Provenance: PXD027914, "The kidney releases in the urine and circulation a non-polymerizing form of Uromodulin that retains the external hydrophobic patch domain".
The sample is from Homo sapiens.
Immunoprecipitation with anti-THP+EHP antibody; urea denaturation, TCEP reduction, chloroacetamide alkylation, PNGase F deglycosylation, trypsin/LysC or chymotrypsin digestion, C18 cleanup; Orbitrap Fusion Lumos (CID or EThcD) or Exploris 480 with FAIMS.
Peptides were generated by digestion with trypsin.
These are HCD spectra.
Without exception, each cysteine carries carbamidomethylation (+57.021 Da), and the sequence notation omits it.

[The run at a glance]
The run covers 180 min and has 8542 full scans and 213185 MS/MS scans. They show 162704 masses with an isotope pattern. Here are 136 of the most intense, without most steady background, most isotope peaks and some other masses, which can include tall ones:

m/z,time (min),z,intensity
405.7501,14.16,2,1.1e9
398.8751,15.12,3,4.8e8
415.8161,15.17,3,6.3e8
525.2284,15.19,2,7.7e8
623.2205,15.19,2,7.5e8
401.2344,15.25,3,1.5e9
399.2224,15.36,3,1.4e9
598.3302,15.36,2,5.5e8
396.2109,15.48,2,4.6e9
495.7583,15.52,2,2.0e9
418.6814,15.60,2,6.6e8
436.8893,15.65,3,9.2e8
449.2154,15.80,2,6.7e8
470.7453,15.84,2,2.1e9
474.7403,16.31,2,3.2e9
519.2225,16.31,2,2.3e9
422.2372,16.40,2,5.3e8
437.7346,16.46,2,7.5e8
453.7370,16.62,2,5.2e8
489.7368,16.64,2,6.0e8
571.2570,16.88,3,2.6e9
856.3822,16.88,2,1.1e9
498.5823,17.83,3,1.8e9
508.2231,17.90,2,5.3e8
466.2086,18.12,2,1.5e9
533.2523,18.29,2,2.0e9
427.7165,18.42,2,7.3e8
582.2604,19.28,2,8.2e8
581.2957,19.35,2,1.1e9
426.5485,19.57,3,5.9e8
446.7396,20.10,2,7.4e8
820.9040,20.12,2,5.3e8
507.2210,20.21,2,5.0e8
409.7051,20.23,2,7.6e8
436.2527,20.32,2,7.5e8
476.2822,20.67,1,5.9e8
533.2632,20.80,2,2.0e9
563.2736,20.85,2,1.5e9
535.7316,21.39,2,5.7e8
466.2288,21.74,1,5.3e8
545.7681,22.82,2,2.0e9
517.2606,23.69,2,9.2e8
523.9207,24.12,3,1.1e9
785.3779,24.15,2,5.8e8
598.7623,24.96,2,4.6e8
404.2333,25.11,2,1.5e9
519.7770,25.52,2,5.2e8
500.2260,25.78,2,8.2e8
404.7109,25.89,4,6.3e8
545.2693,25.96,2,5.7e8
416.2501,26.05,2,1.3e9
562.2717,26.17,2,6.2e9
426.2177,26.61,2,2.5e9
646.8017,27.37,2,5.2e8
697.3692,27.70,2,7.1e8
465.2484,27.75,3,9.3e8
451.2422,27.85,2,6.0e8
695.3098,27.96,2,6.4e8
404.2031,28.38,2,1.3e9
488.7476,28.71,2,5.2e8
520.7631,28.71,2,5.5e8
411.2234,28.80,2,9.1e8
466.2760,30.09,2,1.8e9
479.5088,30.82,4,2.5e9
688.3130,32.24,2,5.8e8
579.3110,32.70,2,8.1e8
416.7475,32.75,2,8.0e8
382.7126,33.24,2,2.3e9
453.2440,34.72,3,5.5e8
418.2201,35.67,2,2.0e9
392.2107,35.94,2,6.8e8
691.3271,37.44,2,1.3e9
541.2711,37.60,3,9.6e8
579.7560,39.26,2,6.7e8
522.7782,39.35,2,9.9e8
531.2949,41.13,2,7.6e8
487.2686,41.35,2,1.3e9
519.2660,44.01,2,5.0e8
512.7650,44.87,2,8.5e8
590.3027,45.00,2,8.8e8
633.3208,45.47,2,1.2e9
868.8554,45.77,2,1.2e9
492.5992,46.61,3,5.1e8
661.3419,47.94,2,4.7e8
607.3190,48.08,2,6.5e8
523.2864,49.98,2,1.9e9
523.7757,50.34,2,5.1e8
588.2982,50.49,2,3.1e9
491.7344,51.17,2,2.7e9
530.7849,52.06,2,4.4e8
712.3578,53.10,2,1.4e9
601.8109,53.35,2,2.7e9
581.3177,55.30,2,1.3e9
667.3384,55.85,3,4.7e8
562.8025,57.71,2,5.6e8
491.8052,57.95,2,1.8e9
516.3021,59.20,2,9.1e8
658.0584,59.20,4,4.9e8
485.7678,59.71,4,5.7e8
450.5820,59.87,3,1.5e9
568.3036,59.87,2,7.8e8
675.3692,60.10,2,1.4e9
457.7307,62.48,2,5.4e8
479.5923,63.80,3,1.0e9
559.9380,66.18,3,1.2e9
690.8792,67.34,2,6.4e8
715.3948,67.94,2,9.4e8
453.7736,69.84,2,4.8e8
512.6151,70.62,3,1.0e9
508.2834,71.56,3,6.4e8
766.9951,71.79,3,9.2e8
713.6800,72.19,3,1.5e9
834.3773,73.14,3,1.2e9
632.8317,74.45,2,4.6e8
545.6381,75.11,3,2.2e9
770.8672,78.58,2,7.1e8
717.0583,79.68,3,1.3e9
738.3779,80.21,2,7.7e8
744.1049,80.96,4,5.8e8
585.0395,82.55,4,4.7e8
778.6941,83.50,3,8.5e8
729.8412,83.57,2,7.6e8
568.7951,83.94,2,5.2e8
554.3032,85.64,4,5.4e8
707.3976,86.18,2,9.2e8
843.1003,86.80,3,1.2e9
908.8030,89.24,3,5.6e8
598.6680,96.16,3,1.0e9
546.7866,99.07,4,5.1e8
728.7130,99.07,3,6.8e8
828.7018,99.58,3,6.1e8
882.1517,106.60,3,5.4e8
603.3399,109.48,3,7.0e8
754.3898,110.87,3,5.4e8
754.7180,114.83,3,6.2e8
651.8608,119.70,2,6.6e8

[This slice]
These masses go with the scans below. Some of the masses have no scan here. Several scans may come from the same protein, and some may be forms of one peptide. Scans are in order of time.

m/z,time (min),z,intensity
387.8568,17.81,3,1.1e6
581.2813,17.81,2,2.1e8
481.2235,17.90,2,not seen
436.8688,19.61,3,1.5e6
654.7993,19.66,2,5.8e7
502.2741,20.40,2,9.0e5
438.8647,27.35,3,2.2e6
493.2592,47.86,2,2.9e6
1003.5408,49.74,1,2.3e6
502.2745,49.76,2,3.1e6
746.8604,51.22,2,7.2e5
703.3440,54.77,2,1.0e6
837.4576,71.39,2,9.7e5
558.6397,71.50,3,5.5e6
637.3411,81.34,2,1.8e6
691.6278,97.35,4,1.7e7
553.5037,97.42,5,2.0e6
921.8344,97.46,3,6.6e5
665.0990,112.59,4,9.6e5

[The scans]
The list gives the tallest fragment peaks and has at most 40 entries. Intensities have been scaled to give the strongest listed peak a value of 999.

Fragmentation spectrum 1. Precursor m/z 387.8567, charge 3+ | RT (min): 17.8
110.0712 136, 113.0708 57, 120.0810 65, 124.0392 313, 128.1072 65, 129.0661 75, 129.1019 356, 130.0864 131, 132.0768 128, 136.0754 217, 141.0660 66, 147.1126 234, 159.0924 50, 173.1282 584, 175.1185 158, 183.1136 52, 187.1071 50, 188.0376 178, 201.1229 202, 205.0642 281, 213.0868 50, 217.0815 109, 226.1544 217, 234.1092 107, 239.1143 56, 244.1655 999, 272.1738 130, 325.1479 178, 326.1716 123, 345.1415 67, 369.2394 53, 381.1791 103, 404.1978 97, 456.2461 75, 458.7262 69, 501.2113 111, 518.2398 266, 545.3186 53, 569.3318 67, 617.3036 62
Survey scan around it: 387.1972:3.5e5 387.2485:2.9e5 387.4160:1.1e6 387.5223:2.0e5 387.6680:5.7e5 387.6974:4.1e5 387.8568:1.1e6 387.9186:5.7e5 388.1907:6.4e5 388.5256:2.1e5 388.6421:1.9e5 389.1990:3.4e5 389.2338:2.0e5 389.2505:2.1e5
Potential peptides:
1. TVTDQVNCPK - 99%
What each peak is: y1+ +K 147.1126, y2+ +P 244.1655, y3+ +C 404.1978, y4+ +N 518.2398, y5+ +V 617.3036, b2+ +TV 201.1229, y1-H2O+ 129.1019, y1-NH3+ 130.0864, y2-H2O+ 226.1544, y4-NH3+ 501.2113, b2-H2O+ 183.1136, a2+ 173.1282, internal TD 217.0815, internal TDQ 345.1415

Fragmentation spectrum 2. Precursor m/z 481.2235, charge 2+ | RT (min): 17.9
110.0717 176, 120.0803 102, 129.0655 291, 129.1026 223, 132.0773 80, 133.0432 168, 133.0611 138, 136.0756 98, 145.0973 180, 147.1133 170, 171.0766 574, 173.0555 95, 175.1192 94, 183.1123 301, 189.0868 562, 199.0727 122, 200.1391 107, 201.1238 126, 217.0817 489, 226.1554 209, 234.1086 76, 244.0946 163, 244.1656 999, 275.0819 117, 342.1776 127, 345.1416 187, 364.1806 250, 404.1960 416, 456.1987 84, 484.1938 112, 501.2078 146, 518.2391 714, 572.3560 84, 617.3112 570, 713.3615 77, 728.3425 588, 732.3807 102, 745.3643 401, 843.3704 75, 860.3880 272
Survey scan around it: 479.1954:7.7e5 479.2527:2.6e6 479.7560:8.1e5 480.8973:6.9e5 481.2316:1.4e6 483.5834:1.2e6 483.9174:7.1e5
Against scan 1, the neutral mass is about 200.12 Da lighter. The peaks in common include that scan's y1+, y2+, y3+, y4+ and y5+.
Potential peptides:
1. TDQVNCPK - 99%
What each peak is: y1+ +K 147.1133, y2+ +P 244.1656, y3+ +C 404.1960, y4+ +N 518.2391, y5+ +V 617.3112, y6+ +Q 745.3643, y7+ +D 860.3880, b2+ +TD 217.0817, b3+ +Q 345.1416, y1-H2O+ 129.1026, y2-H2O+ 226.1554, y4-NH3+ 501.2078, y6-NH3+ 728.3425, y7-NH3+ 843.3704, b2-H2O+ 199.0727, a2+ 189.0868, internal DQ 244.0946, internal NC 275.0819, internal QVN 342.1776, Imm-C(cam) 133.0432

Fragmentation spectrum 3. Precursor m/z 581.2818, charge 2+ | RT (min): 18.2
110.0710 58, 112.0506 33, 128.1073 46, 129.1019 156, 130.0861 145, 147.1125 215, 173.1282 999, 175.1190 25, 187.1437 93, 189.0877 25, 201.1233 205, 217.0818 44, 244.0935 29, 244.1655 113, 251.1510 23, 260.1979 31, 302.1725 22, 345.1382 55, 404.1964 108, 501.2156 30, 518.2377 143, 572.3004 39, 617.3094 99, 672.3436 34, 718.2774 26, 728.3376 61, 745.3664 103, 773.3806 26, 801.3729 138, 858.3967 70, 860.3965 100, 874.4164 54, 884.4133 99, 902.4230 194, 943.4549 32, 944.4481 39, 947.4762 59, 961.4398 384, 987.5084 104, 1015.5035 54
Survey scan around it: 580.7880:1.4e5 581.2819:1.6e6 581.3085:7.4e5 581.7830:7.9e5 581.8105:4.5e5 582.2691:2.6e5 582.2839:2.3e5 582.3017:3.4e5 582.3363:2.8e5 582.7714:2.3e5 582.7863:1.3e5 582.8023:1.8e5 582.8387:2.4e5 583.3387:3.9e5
Same neutral mass as scan 1, in a different charge state and at about the same time. Recurring here: scan 1's b2+, y1+, y2+, y3+, y4+ and y5+.
Potential peptides:
1. TVTDQVNCPK - 99%
What each peak is: y1+ +K 147.1125, y2+ +P 244.1655, y3+ +C 404.1964, y4+ +N 518.2377, y5+ +V 617.3094, y6+ +Q 745.3664, y7+ +D 860.3965, y8+ +T 961.4398, b2+ +TV 201.1233, b3+ +T 302.1725, y1-H2O+ 129.1019, y1-NH3+ 130.0861, y4-NH3+ 501.2156, y6-NH3+ 728.3376, a2+ 173.1282, internal TD-CO 189.0877, internal TD 217.0818, internal DQ 244.0935, internal TDQ 345.1382

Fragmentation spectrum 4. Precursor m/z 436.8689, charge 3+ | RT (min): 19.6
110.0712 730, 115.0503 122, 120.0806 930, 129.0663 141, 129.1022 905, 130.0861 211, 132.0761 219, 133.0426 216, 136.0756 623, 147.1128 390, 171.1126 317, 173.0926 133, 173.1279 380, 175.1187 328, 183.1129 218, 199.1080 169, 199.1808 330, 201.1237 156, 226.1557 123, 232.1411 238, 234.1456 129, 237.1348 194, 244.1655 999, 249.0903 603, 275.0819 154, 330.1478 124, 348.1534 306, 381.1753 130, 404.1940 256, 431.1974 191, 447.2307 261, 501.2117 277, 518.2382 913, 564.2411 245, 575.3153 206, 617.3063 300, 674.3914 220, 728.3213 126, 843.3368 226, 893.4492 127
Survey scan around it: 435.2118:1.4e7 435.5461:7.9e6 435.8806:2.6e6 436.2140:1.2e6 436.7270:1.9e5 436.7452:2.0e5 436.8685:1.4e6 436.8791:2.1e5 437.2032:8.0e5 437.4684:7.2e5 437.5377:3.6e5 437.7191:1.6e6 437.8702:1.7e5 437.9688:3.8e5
Relative to scan 3, the neutral mass is about 147.04 Da heavier. The peaks in common include scan 3's y1+, y2+, y3+, y4+ and y5+.
Potential peptides:
1. M[+15.9949]TVTDQVNCPK - 99%
What each peak is: y1+ +K 147.1128, y2+ +P 244.1655, y3+ +C 404.1940, y4+ +N 518.2382, y5+ +V 617.3063, b2+ +M[+15.9949]T 249.0903, y1-H2O+ 129.1022, y1-NH3+ 130.0861, y2-H2O+ 226.1557, y4-NH3+ 501.2117, b3-H2O+ 330.1478, precursor-NH3+++ 431.1974, Imm-C(cam) 133.0426

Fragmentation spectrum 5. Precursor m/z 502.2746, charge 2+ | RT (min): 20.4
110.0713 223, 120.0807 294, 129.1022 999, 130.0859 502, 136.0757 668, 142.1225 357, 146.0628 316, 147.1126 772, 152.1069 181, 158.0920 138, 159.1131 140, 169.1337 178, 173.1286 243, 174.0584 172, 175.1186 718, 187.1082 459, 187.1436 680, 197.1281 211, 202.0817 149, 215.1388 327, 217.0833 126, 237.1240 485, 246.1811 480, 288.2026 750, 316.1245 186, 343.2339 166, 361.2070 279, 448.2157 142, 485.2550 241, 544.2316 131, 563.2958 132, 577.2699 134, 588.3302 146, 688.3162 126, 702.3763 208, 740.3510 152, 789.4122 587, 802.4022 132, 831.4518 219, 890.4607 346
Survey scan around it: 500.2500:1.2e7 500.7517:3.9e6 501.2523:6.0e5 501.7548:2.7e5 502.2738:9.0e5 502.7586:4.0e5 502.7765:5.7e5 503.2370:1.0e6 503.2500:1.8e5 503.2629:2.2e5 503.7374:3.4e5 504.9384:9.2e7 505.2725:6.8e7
Potential peptides:
1. LTSNNIDVK - 99%
What each peak is: y1+ +K 147.1126, y2+ +V 246.1811, y3+ +D 361.2070, y5+ +NI 588.3302, y6+ +N 702.3763, y7+ +S 789.4122, y8+ +T 890.4607, b2+ +LT 215.1388, y1-H2O+ 129.1022, y1-NH3+ 130.0859, b2-H2O+ 197.1281, b7-H2O+ 740.3510, a2+ 187.1436, internal SNN 316.1245

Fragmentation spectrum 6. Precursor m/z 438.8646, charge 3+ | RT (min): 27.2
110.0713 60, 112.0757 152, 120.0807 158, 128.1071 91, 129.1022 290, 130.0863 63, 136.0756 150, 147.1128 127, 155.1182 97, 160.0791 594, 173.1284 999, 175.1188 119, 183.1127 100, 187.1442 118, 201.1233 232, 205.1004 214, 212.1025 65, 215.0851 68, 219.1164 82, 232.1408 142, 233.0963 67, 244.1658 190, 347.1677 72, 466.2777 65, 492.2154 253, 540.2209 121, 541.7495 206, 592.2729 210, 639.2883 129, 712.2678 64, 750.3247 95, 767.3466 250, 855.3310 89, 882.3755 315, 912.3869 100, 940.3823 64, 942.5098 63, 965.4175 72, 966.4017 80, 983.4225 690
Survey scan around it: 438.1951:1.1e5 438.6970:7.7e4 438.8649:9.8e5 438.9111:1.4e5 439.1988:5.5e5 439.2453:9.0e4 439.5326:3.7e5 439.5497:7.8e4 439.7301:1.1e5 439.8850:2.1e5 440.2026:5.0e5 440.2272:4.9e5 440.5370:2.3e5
Potential peptides: none found

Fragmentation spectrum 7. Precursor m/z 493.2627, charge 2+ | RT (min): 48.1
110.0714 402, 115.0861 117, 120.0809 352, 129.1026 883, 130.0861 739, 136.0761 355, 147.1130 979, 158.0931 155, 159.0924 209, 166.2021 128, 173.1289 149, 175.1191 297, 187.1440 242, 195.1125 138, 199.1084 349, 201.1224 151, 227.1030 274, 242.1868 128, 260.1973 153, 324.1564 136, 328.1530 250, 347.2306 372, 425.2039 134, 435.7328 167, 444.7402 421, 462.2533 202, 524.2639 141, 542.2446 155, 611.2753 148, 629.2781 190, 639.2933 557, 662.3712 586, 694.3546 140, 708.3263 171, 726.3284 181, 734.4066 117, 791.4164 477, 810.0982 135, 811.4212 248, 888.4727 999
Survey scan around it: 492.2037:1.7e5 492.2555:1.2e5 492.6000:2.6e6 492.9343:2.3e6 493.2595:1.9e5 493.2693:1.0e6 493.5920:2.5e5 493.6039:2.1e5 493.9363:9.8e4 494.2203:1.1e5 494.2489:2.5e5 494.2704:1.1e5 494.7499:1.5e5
Potential peptides:
1. PPETVDSLK - 99%
What each peak is: y1+ +K 147.1130, y2+ +L 260.1973, y3+ +S 347.2306, y4+ +D 462.2533, y6+ +TV 662.3712, y7+ +E 791.4164, y8+ +P 888.4727, y8++ 444.7402, b2+ +PP 195.1125, b3+ +E 324.1564, b4+ +T 425.2039, b5+ +V 524.2639, b6+ +D 639.2933, b7+ +S 726.3284, y1-H2O+ 129.1026, y1-NH3+ 130.0861, y2-H2O+ 242.1868, y8-H2O++ 435.7328, b7-H2O+ 708.3263, internal TV-CO 173.1289, internal PE-CO 199.1084, internal TV 201.1224, internal PE 227.1030, internal PET 328.1530, internal PETVD 542.2446, internal PETVDS 629.2781

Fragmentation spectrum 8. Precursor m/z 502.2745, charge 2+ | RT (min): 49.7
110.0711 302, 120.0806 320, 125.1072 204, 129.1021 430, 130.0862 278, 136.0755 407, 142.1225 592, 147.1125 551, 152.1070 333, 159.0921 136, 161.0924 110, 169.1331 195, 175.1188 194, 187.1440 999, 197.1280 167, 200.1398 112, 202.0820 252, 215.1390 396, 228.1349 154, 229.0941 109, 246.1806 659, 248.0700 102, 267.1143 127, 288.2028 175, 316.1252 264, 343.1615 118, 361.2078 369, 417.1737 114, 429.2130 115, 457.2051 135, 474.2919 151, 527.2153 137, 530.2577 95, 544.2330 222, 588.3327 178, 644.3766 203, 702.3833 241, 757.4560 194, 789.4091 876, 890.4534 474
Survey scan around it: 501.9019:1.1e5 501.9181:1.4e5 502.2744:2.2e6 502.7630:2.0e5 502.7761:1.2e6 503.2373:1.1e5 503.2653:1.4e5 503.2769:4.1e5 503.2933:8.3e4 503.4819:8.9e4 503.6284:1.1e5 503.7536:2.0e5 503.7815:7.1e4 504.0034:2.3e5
The same precursor as scan 5, but 29 min later. Shared peaks include that scan's b2+, y1+, y2+, y3+, y5+, y6+, y7+ and y8+.
Potential peptides:
1. LTSNNIDVK - 99%
What each peak is: y1+ +K 147.1125, y2+ +V 246.1806, y3+ +D 361.2078, y4+ +I 474.2919, y5+ +N 588.3327, y6+ +N 702.3833, y7+ +S 789.4091, y8+ +T 890.4534, b2+ +LT 215.1390, b5+ +SNN 530.2577, y1-H2O+ 129.1021, y1-NH3+ 130.0862, b2-H2O+ 197.1280, a2+ 187.1440, internal NI-CO 200.1398, internal SN 202.0820, internal NI 228.1349, internal NN 229.0941, internal SNN 316.1252, internal NID 343.1615, internal TSNN 417.1737, internal NNID 457.2051

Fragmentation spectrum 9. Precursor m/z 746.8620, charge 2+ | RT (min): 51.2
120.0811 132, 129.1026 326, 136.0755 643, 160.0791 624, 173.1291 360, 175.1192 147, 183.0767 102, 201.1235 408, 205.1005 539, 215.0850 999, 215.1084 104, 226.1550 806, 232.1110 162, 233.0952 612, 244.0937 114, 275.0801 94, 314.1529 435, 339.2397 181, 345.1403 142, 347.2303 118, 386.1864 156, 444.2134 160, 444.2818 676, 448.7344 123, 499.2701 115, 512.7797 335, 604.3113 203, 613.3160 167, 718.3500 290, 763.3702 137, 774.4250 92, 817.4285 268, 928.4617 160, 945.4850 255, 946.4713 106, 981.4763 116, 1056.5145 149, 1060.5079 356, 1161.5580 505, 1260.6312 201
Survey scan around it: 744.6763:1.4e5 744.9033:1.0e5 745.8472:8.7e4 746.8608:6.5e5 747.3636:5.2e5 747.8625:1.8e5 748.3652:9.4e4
Potential peptides:
1. MTVTDQVNCPKLS - 99%
What each peak is: y3+ +KLS 347.2303, y4+ +P 444.2818, y5+ +C 604.3113, y6+ +N 718.3500, y7+ +V 817.4285, y8+ +Q 945.4850, y9+ +D 1060.5079, y10+ +T 1161.5580, y11+ +V 1260.6312, b2+ +MT 233.0952, y2-H2O+ 201.1235, y8-NH3+ 928.4617, b2-H2O+ 215.0850, b3-H2O+ 314.1529, a2+ 205.1005, internal PK 226.1550, internal DQ 244.0937, internal NC 275.0801, internal PKL 339.2397, internal TDQ 345.1403, internal CPK 386.1864, internal CPKL 499.2701

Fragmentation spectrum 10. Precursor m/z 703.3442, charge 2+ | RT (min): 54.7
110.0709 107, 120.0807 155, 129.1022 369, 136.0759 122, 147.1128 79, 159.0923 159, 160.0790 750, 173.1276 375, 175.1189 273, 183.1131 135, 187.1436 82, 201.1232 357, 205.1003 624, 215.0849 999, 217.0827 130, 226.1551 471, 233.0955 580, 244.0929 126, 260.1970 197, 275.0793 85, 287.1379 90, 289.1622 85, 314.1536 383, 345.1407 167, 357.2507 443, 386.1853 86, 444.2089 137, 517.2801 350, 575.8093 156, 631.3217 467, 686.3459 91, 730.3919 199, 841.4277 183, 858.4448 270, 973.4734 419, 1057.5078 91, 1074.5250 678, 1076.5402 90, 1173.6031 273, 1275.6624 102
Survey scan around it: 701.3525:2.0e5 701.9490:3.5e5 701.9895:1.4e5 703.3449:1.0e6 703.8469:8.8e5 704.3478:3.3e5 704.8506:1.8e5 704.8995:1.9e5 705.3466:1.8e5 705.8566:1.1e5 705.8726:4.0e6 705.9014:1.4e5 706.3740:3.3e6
Compared with scan 9, this peptide measures about 87.04 Da lighter. Recurring here: that scan's b2+. Moved by the same mass: scan 9's y3+ to 260.1970 (y2+ here), y4+ to 357.2507 (y3+ here), y5+ to 517.2801 (y4+ here), y6+ to 631.3217 (y5+ here), y7+ to 730.3919 (y6+ here).
Potential peptides:
1. MTVTDQVNCPKL - 99%
What each peak is: y2+ +KL 260.1970, y3+ +P 357.2507, y4+ +C 517.2801, y5+ +N 631.3217, y6+ +V 730.3919, y7+ +Q 858.4448, y8+ +D 973.4734, y9+ +T 1074.5250, y10+ +V 1173.6031, b2+ +MT 233.0955, y7-NH3+ 841.4277, y9-NH3+ 1057.5078, b2-H2O+ 215.0849, b3-H2O+ 314.1536, a2+ 205.1003, internal TV-CO 173.1276, internal TV-H2O 183.1131, internal TV 201.1232, internal TD 217.0827, internal PK 226.1551, internal DQ 244.0929, internal NC 275.0793, internal TDQ 345.1407, internal CPK 386.1853, internal VTDQ 444.2089

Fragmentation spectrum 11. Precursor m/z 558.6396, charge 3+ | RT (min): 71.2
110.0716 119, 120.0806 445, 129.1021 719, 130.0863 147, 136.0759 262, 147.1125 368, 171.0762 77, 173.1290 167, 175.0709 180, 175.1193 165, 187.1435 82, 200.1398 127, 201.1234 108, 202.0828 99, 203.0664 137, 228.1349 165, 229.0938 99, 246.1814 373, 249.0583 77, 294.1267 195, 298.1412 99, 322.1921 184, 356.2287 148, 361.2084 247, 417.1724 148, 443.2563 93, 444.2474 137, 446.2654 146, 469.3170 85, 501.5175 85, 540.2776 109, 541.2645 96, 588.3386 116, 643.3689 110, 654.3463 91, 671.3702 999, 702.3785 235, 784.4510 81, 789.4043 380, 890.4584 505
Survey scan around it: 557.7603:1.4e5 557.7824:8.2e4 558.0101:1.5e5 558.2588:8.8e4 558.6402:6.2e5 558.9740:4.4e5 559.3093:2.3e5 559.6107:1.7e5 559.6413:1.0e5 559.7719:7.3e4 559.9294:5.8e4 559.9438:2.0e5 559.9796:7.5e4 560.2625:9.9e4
Compared with scan 5, the neutral mass is about 670.36 Da heavier. The peaks in common include that scan's y1+, y2+, y3+, y5+, y6+, y7+ and y8+.
Potential peptides:
1. DSLKNILTSNNIDVK - 99%
What each peak is: y1+ +K 147.1125, y2+ +V 246.1814, y3+ +D 361.2084, y5+ +NI 588.3386, y6+ +N 702.3785, y7+ +S 789.4043, y8+ +T 890.4584, b2+ +DS 203.0664, b4+ +LK 444.2474, b6+ +NI 671.3702, b7+ +L 784.4510, b8++ +T 443.2563, y1-H2O+ 129.1021, y1-NH3+ 130.0863, b3-H2O+ 298.1412, b5-H2O+ 540.2776, b5-NH3+ 541.2645, b6-NH3+ 654.3463, a2+ 175.0709, internal SL-CO 173.1290, internal NI-CO 200.1398, internal SL 201.1234, internal SN 202.0828, internal NI 228.1349, internal NN 229.0938, internal LKN 356.2287, internal TSNN 417.1724, internal LKNI 469.3170

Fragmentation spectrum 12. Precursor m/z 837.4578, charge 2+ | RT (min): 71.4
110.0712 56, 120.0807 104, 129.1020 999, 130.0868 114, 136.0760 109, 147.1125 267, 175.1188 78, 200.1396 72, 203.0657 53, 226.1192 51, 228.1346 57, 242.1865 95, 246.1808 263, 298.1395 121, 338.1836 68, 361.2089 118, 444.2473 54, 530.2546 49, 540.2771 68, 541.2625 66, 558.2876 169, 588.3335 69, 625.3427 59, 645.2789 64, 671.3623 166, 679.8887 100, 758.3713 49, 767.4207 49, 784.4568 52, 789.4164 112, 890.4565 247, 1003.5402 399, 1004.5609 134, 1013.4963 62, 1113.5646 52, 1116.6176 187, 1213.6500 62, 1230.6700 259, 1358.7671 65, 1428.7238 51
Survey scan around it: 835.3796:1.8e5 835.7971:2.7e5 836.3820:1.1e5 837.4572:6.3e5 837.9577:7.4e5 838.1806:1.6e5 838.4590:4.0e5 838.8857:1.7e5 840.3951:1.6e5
Same neutral mass as scan 11, at another charge and at about the same time. The peaks in common include scan 11's b6+, b7+, y1+, y2+, y3+, y5+, y7+ and y8+.
Potential peptides:
1. DSLKNILTSNNIDVK - 99%
What each peak is: y1+ +K 147.1125, y2+ +V 246.1808, y3+ +D 361.2089, y5+ +NI 588.3335, y7+ +SN 789.4164, y8+ +T 890.4565, y9+ +L 1003.5402, y10+ +I 1116.6176, y11+ +N 1230.6700, y12+ +K 1358.7671, y12++ 679.8887, b2+ +DS 203.0657, b4+ +LK 444.2473, b5+ +N 558.2876, b6+ +I 671.3623, b7+ +L 784.4568, b13+ 1428.7238, y1-H2O+ 129.1020, y1-NH3+ 130.0868, y11-NH3+ 1213.6500, b3-H2O+ 298.1395, b5-H2O+ 540.2771, b5-NH3+ 541.2625, b7-NH3+ 767.4207, internal NI-CO 200.1396, internal NI 228.1346, internal LK 242.1865

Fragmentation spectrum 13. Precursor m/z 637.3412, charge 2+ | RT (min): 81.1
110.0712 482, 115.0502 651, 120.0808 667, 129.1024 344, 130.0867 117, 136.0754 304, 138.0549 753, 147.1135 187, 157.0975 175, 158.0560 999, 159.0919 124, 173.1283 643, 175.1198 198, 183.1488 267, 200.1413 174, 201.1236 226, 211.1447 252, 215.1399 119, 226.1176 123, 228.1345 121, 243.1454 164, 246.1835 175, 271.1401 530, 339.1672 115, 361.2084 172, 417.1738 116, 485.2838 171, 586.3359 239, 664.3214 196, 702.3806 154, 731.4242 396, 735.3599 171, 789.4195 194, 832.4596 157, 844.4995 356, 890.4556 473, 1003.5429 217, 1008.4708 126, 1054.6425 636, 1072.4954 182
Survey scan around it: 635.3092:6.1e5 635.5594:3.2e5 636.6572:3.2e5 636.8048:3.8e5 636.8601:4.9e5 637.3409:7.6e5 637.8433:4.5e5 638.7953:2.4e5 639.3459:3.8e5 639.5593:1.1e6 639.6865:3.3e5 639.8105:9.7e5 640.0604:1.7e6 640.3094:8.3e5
Relative to scan 5, the neutral mass is about 270.13 Da heavier. Recurring here: that scan's y1+, y2+, y3+, y6+, y7+ and y8+.
Potential peptides:
1. [+43.0058]-NILTSNNIDVK - 90%
What each peak is: y1+ +K 147.1135, y2+ +V 246.1835, y3+ +D 361.2084, y6+ +NNI 702.3806, y7+ +S 789.4195, y8+ +T 890.4556, y9+ +L 1003.5429, b1+ +[+43.0058]-N 158.0560, b2+ +I 271.1401, y1-H2O+ 129.1024, y1-NH3+ 130.0867, a2+ 243.1454, internal TSNN 417.1738

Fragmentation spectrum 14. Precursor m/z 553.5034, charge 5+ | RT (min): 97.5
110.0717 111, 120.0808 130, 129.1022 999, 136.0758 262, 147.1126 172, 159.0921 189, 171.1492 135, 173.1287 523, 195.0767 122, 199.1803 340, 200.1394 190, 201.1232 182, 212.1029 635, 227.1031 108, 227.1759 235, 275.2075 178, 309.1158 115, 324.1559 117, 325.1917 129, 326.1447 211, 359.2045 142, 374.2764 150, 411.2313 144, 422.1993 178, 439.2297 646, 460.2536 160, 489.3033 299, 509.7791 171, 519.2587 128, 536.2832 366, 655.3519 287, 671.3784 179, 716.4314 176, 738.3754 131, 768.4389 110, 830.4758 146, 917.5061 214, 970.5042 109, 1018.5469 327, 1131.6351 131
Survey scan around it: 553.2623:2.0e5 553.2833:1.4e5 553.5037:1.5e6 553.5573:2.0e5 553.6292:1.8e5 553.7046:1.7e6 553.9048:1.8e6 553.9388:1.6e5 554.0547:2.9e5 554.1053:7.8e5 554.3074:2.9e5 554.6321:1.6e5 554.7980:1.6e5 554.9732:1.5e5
Potential peptides:
1. NPNLPPETVDSLKNILTSNNIDVKK - 99%
What each peak is: y1+ +K 147.1126, y2+ +K 275.2075, y3+ +V 374.2764, y4+ +D 489.3033, y6+ +NI 716.4314, y7+ +N 830.4758, y8+ +S 917.5061, y9+ +T 1018.5469, y9++ 509.7791, y10+ +L 1131.6351, b2+ +NP 212.1029, b3+ +N 326.1447, b4+ +L 439.2297, b5+ +P 536.2832, y1-H2O+ 129.1022, y12-NH3++ 671.3784, b2-NH3+ 195.0767, b3-NH3+ 309.1158, b4-NH3+ 422.1993, b5-NH3+ 519.2587, internal TV-CO 173.1287, internal IL-CO 199.1803, internal TV 201.1232, internal PE 227.1031, internal IL 227.1759, internal PPE 324.1559

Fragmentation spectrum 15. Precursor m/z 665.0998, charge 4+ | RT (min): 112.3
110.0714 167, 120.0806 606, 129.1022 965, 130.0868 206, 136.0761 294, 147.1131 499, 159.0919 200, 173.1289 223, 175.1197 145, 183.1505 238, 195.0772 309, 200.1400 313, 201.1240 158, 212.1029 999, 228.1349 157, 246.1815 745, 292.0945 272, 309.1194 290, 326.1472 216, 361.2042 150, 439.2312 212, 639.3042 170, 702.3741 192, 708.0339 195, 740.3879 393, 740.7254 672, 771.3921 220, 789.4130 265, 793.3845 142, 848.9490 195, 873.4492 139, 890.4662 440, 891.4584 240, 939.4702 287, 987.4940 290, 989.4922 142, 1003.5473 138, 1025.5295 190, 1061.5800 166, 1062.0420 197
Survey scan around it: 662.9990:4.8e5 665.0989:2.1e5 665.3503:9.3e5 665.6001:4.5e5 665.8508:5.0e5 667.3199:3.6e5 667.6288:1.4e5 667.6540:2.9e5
Compared with scan 14, the neutral mass is about 106.11 Da lighter. Recurring here: that scan's b2+, b3+, b4+ and y1+.
Potential peptides:
1. NPNLPPETVDSLKNILTSNNIDVK, carrying a sodium ion in place of a proton (+21.982 Da) at an undetermined site - 90%
What each peak is: y1+ +K 147.1131, y2+ +V 246.1815, y3+ +D 361.2042, y6+ +NNI 702.3741, y7+ +S 789.4130, y8+ +T 890.4662, y9+ +L 1003.5473, y19+++ 708.0339, y20+++ +P 740.3879, b2+ +NP 212.1029, b3+ +N 326.1472, b4+ +L 439.2312, b14++ 771.3921, y1-H2O+ 129.1022, y1-NH3+ 130.0868, b2-NH3+ 195.0772, b3-NH3+ 309.1194, internal TV-CO 173.1289, internal NL-CO 200.1400, internal TV 201.1240, internal NL 228.1349, y20+++ M+1 740.7254

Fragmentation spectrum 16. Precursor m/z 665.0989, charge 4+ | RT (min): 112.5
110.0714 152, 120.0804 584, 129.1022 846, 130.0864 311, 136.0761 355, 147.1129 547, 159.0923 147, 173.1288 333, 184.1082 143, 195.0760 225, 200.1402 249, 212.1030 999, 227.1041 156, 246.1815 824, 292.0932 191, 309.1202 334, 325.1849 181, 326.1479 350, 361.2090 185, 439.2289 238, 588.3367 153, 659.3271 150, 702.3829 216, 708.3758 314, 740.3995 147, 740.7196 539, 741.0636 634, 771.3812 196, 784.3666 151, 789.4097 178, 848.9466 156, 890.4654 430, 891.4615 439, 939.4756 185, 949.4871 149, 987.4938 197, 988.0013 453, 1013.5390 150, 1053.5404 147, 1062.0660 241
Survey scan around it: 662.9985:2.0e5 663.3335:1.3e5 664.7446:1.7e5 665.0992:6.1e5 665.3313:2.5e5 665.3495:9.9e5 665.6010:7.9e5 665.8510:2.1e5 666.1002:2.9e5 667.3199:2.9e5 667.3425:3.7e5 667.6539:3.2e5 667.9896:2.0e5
Same precursor as scan 15 and at about the same time. A modification may sit on another residue here, which would move the fragments between the two sites. Shared peaks include scan 15's b14++, y1+, y2+, y3+, y6+, y7+, y8+ and y20+++.
Potential peptides:
1. NPNLPPETVDSLKNILTSNNIDVK and a sodium ion in place of a proton (+21.982 Da), position not fixed by the fragments - 90%
What each peak is: y1+ +K 147.1129, y2+ +V 246.1815, y3+ +D 361.2090, y5+ +NI 588.3367, y6+ +N 702.3829, y7+ +S 789.4097, y8+ +T 890.4654, y20+++ 740.3995, b2+ +NP 212.1030, b3+ +N 326.1479, b4+ +L 439.2289, b7+ +PPE[+21.9819] 784.3666, b14++ 771.3812, y1-H2O+ 129.1022, y1-NH3+ 130.0864, b2-NH3+ 195.0760, b3-NH3+ 309.1202, a2+ 184.1082, internal PNL 325.1849, y8+ M+1 891.4615

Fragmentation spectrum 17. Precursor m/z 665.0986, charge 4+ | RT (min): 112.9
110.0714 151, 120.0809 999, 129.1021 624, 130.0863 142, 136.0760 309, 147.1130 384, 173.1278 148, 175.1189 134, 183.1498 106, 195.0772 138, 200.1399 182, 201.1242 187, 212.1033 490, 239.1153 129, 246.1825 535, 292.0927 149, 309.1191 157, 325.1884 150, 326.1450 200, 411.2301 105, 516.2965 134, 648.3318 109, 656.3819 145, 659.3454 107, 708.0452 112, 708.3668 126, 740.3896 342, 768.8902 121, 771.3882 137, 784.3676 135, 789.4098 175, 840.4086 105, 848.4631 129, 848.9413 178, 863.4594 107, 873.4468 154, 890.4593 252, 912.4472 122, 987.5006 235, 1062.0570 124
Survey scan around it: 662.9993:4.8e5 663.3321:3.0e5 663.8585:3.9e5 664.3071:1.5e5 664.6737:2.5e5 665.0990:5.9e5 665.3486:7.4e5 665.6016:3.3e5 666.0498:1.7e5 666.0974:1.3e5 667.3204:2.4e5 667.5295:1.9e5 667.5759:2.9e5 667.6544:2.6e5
Potential peptides:
1. NPNLPPETVDSLKNILTSNNIDVK with a sodium ion in place of a proton (+21.982 Da) (unlocalised) - 40%
What each peak is: y1+ +K 147.1130, y2+ +V 246.1825, y7+ 789.4098, y8+ +T 890.4593, y15++ 848.4631, y19+++ 708.0452, y20+++ +P 740.3896, b2+ +NP 212.1033, b3+ +N 326.1450, b14++ 771.3882, y1-H2O+ 129.1021, y1-NH3+ 130.0863, y8-NH3+ 873.4468, b2-NH3+ 195.0772, b3-NH3+ 309.1191, internal PNL 325.1884, internal PNLPPE 648.3318

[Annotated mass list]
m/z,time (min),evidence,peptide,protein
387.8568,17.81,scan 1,TVTDQVNCPK,APOD
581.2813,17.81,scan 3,TVTDQVNCPK,APOD
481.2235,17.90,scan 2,TDQVNCPK,APOD
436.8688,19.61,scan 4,M[+15.9949]TVTDQVNCPK,APOD
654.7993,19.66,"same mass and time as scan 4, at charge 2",M[+15.9949]TVTDQVNCPK,APOD
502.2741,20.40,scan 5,LTSNNIDVK,APOD
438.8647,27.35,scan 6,not assigned,-
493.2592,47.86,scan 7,PPETVDSLK,APOD
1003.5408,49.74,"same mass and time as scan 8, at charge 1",LTSNNIDVK,APOD
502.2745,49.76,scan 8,LTSNNIDVK,APOD
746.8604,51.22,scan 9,MTVTDQVNCPKLS,APOD
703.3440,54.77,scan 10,MTVTDQVNCPKL,APOD
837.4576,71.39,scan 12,DSLKNILTSNNIDVK,APOD
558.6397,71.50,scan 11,DSLKNILTSNNIDVK,APOD
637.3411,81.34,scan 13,[+43.0058]-NILTSNNIDVK,APOD
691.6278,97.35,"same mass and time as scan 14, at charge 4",NPNLPPETVDSLKNILTSNNIDVKK,APOD
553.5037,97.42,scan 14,NPNLPPETVDSLKNILTSNNIDVKK,APOD
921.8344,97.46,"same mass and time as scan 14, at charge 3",NPNLPPETVDSLKNILTSNNIDVKK,APOD
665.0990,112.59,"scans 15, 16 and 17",NPNLPPETVDSLKNILTSNNIDVK + a sodium ion in place of a proton (+21.982 Da) (site open),APOD

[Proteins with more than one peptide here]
- Scans 1, 2, 3, 4, 5, 7, 8, 9, 10, 11, 12, 13, 14, 15 and 16: 11 peptides of Apolipoprotein D (APOD, P05090). These scans cover residues 152-189 of its 189 residues. Scan 17 may belong here too.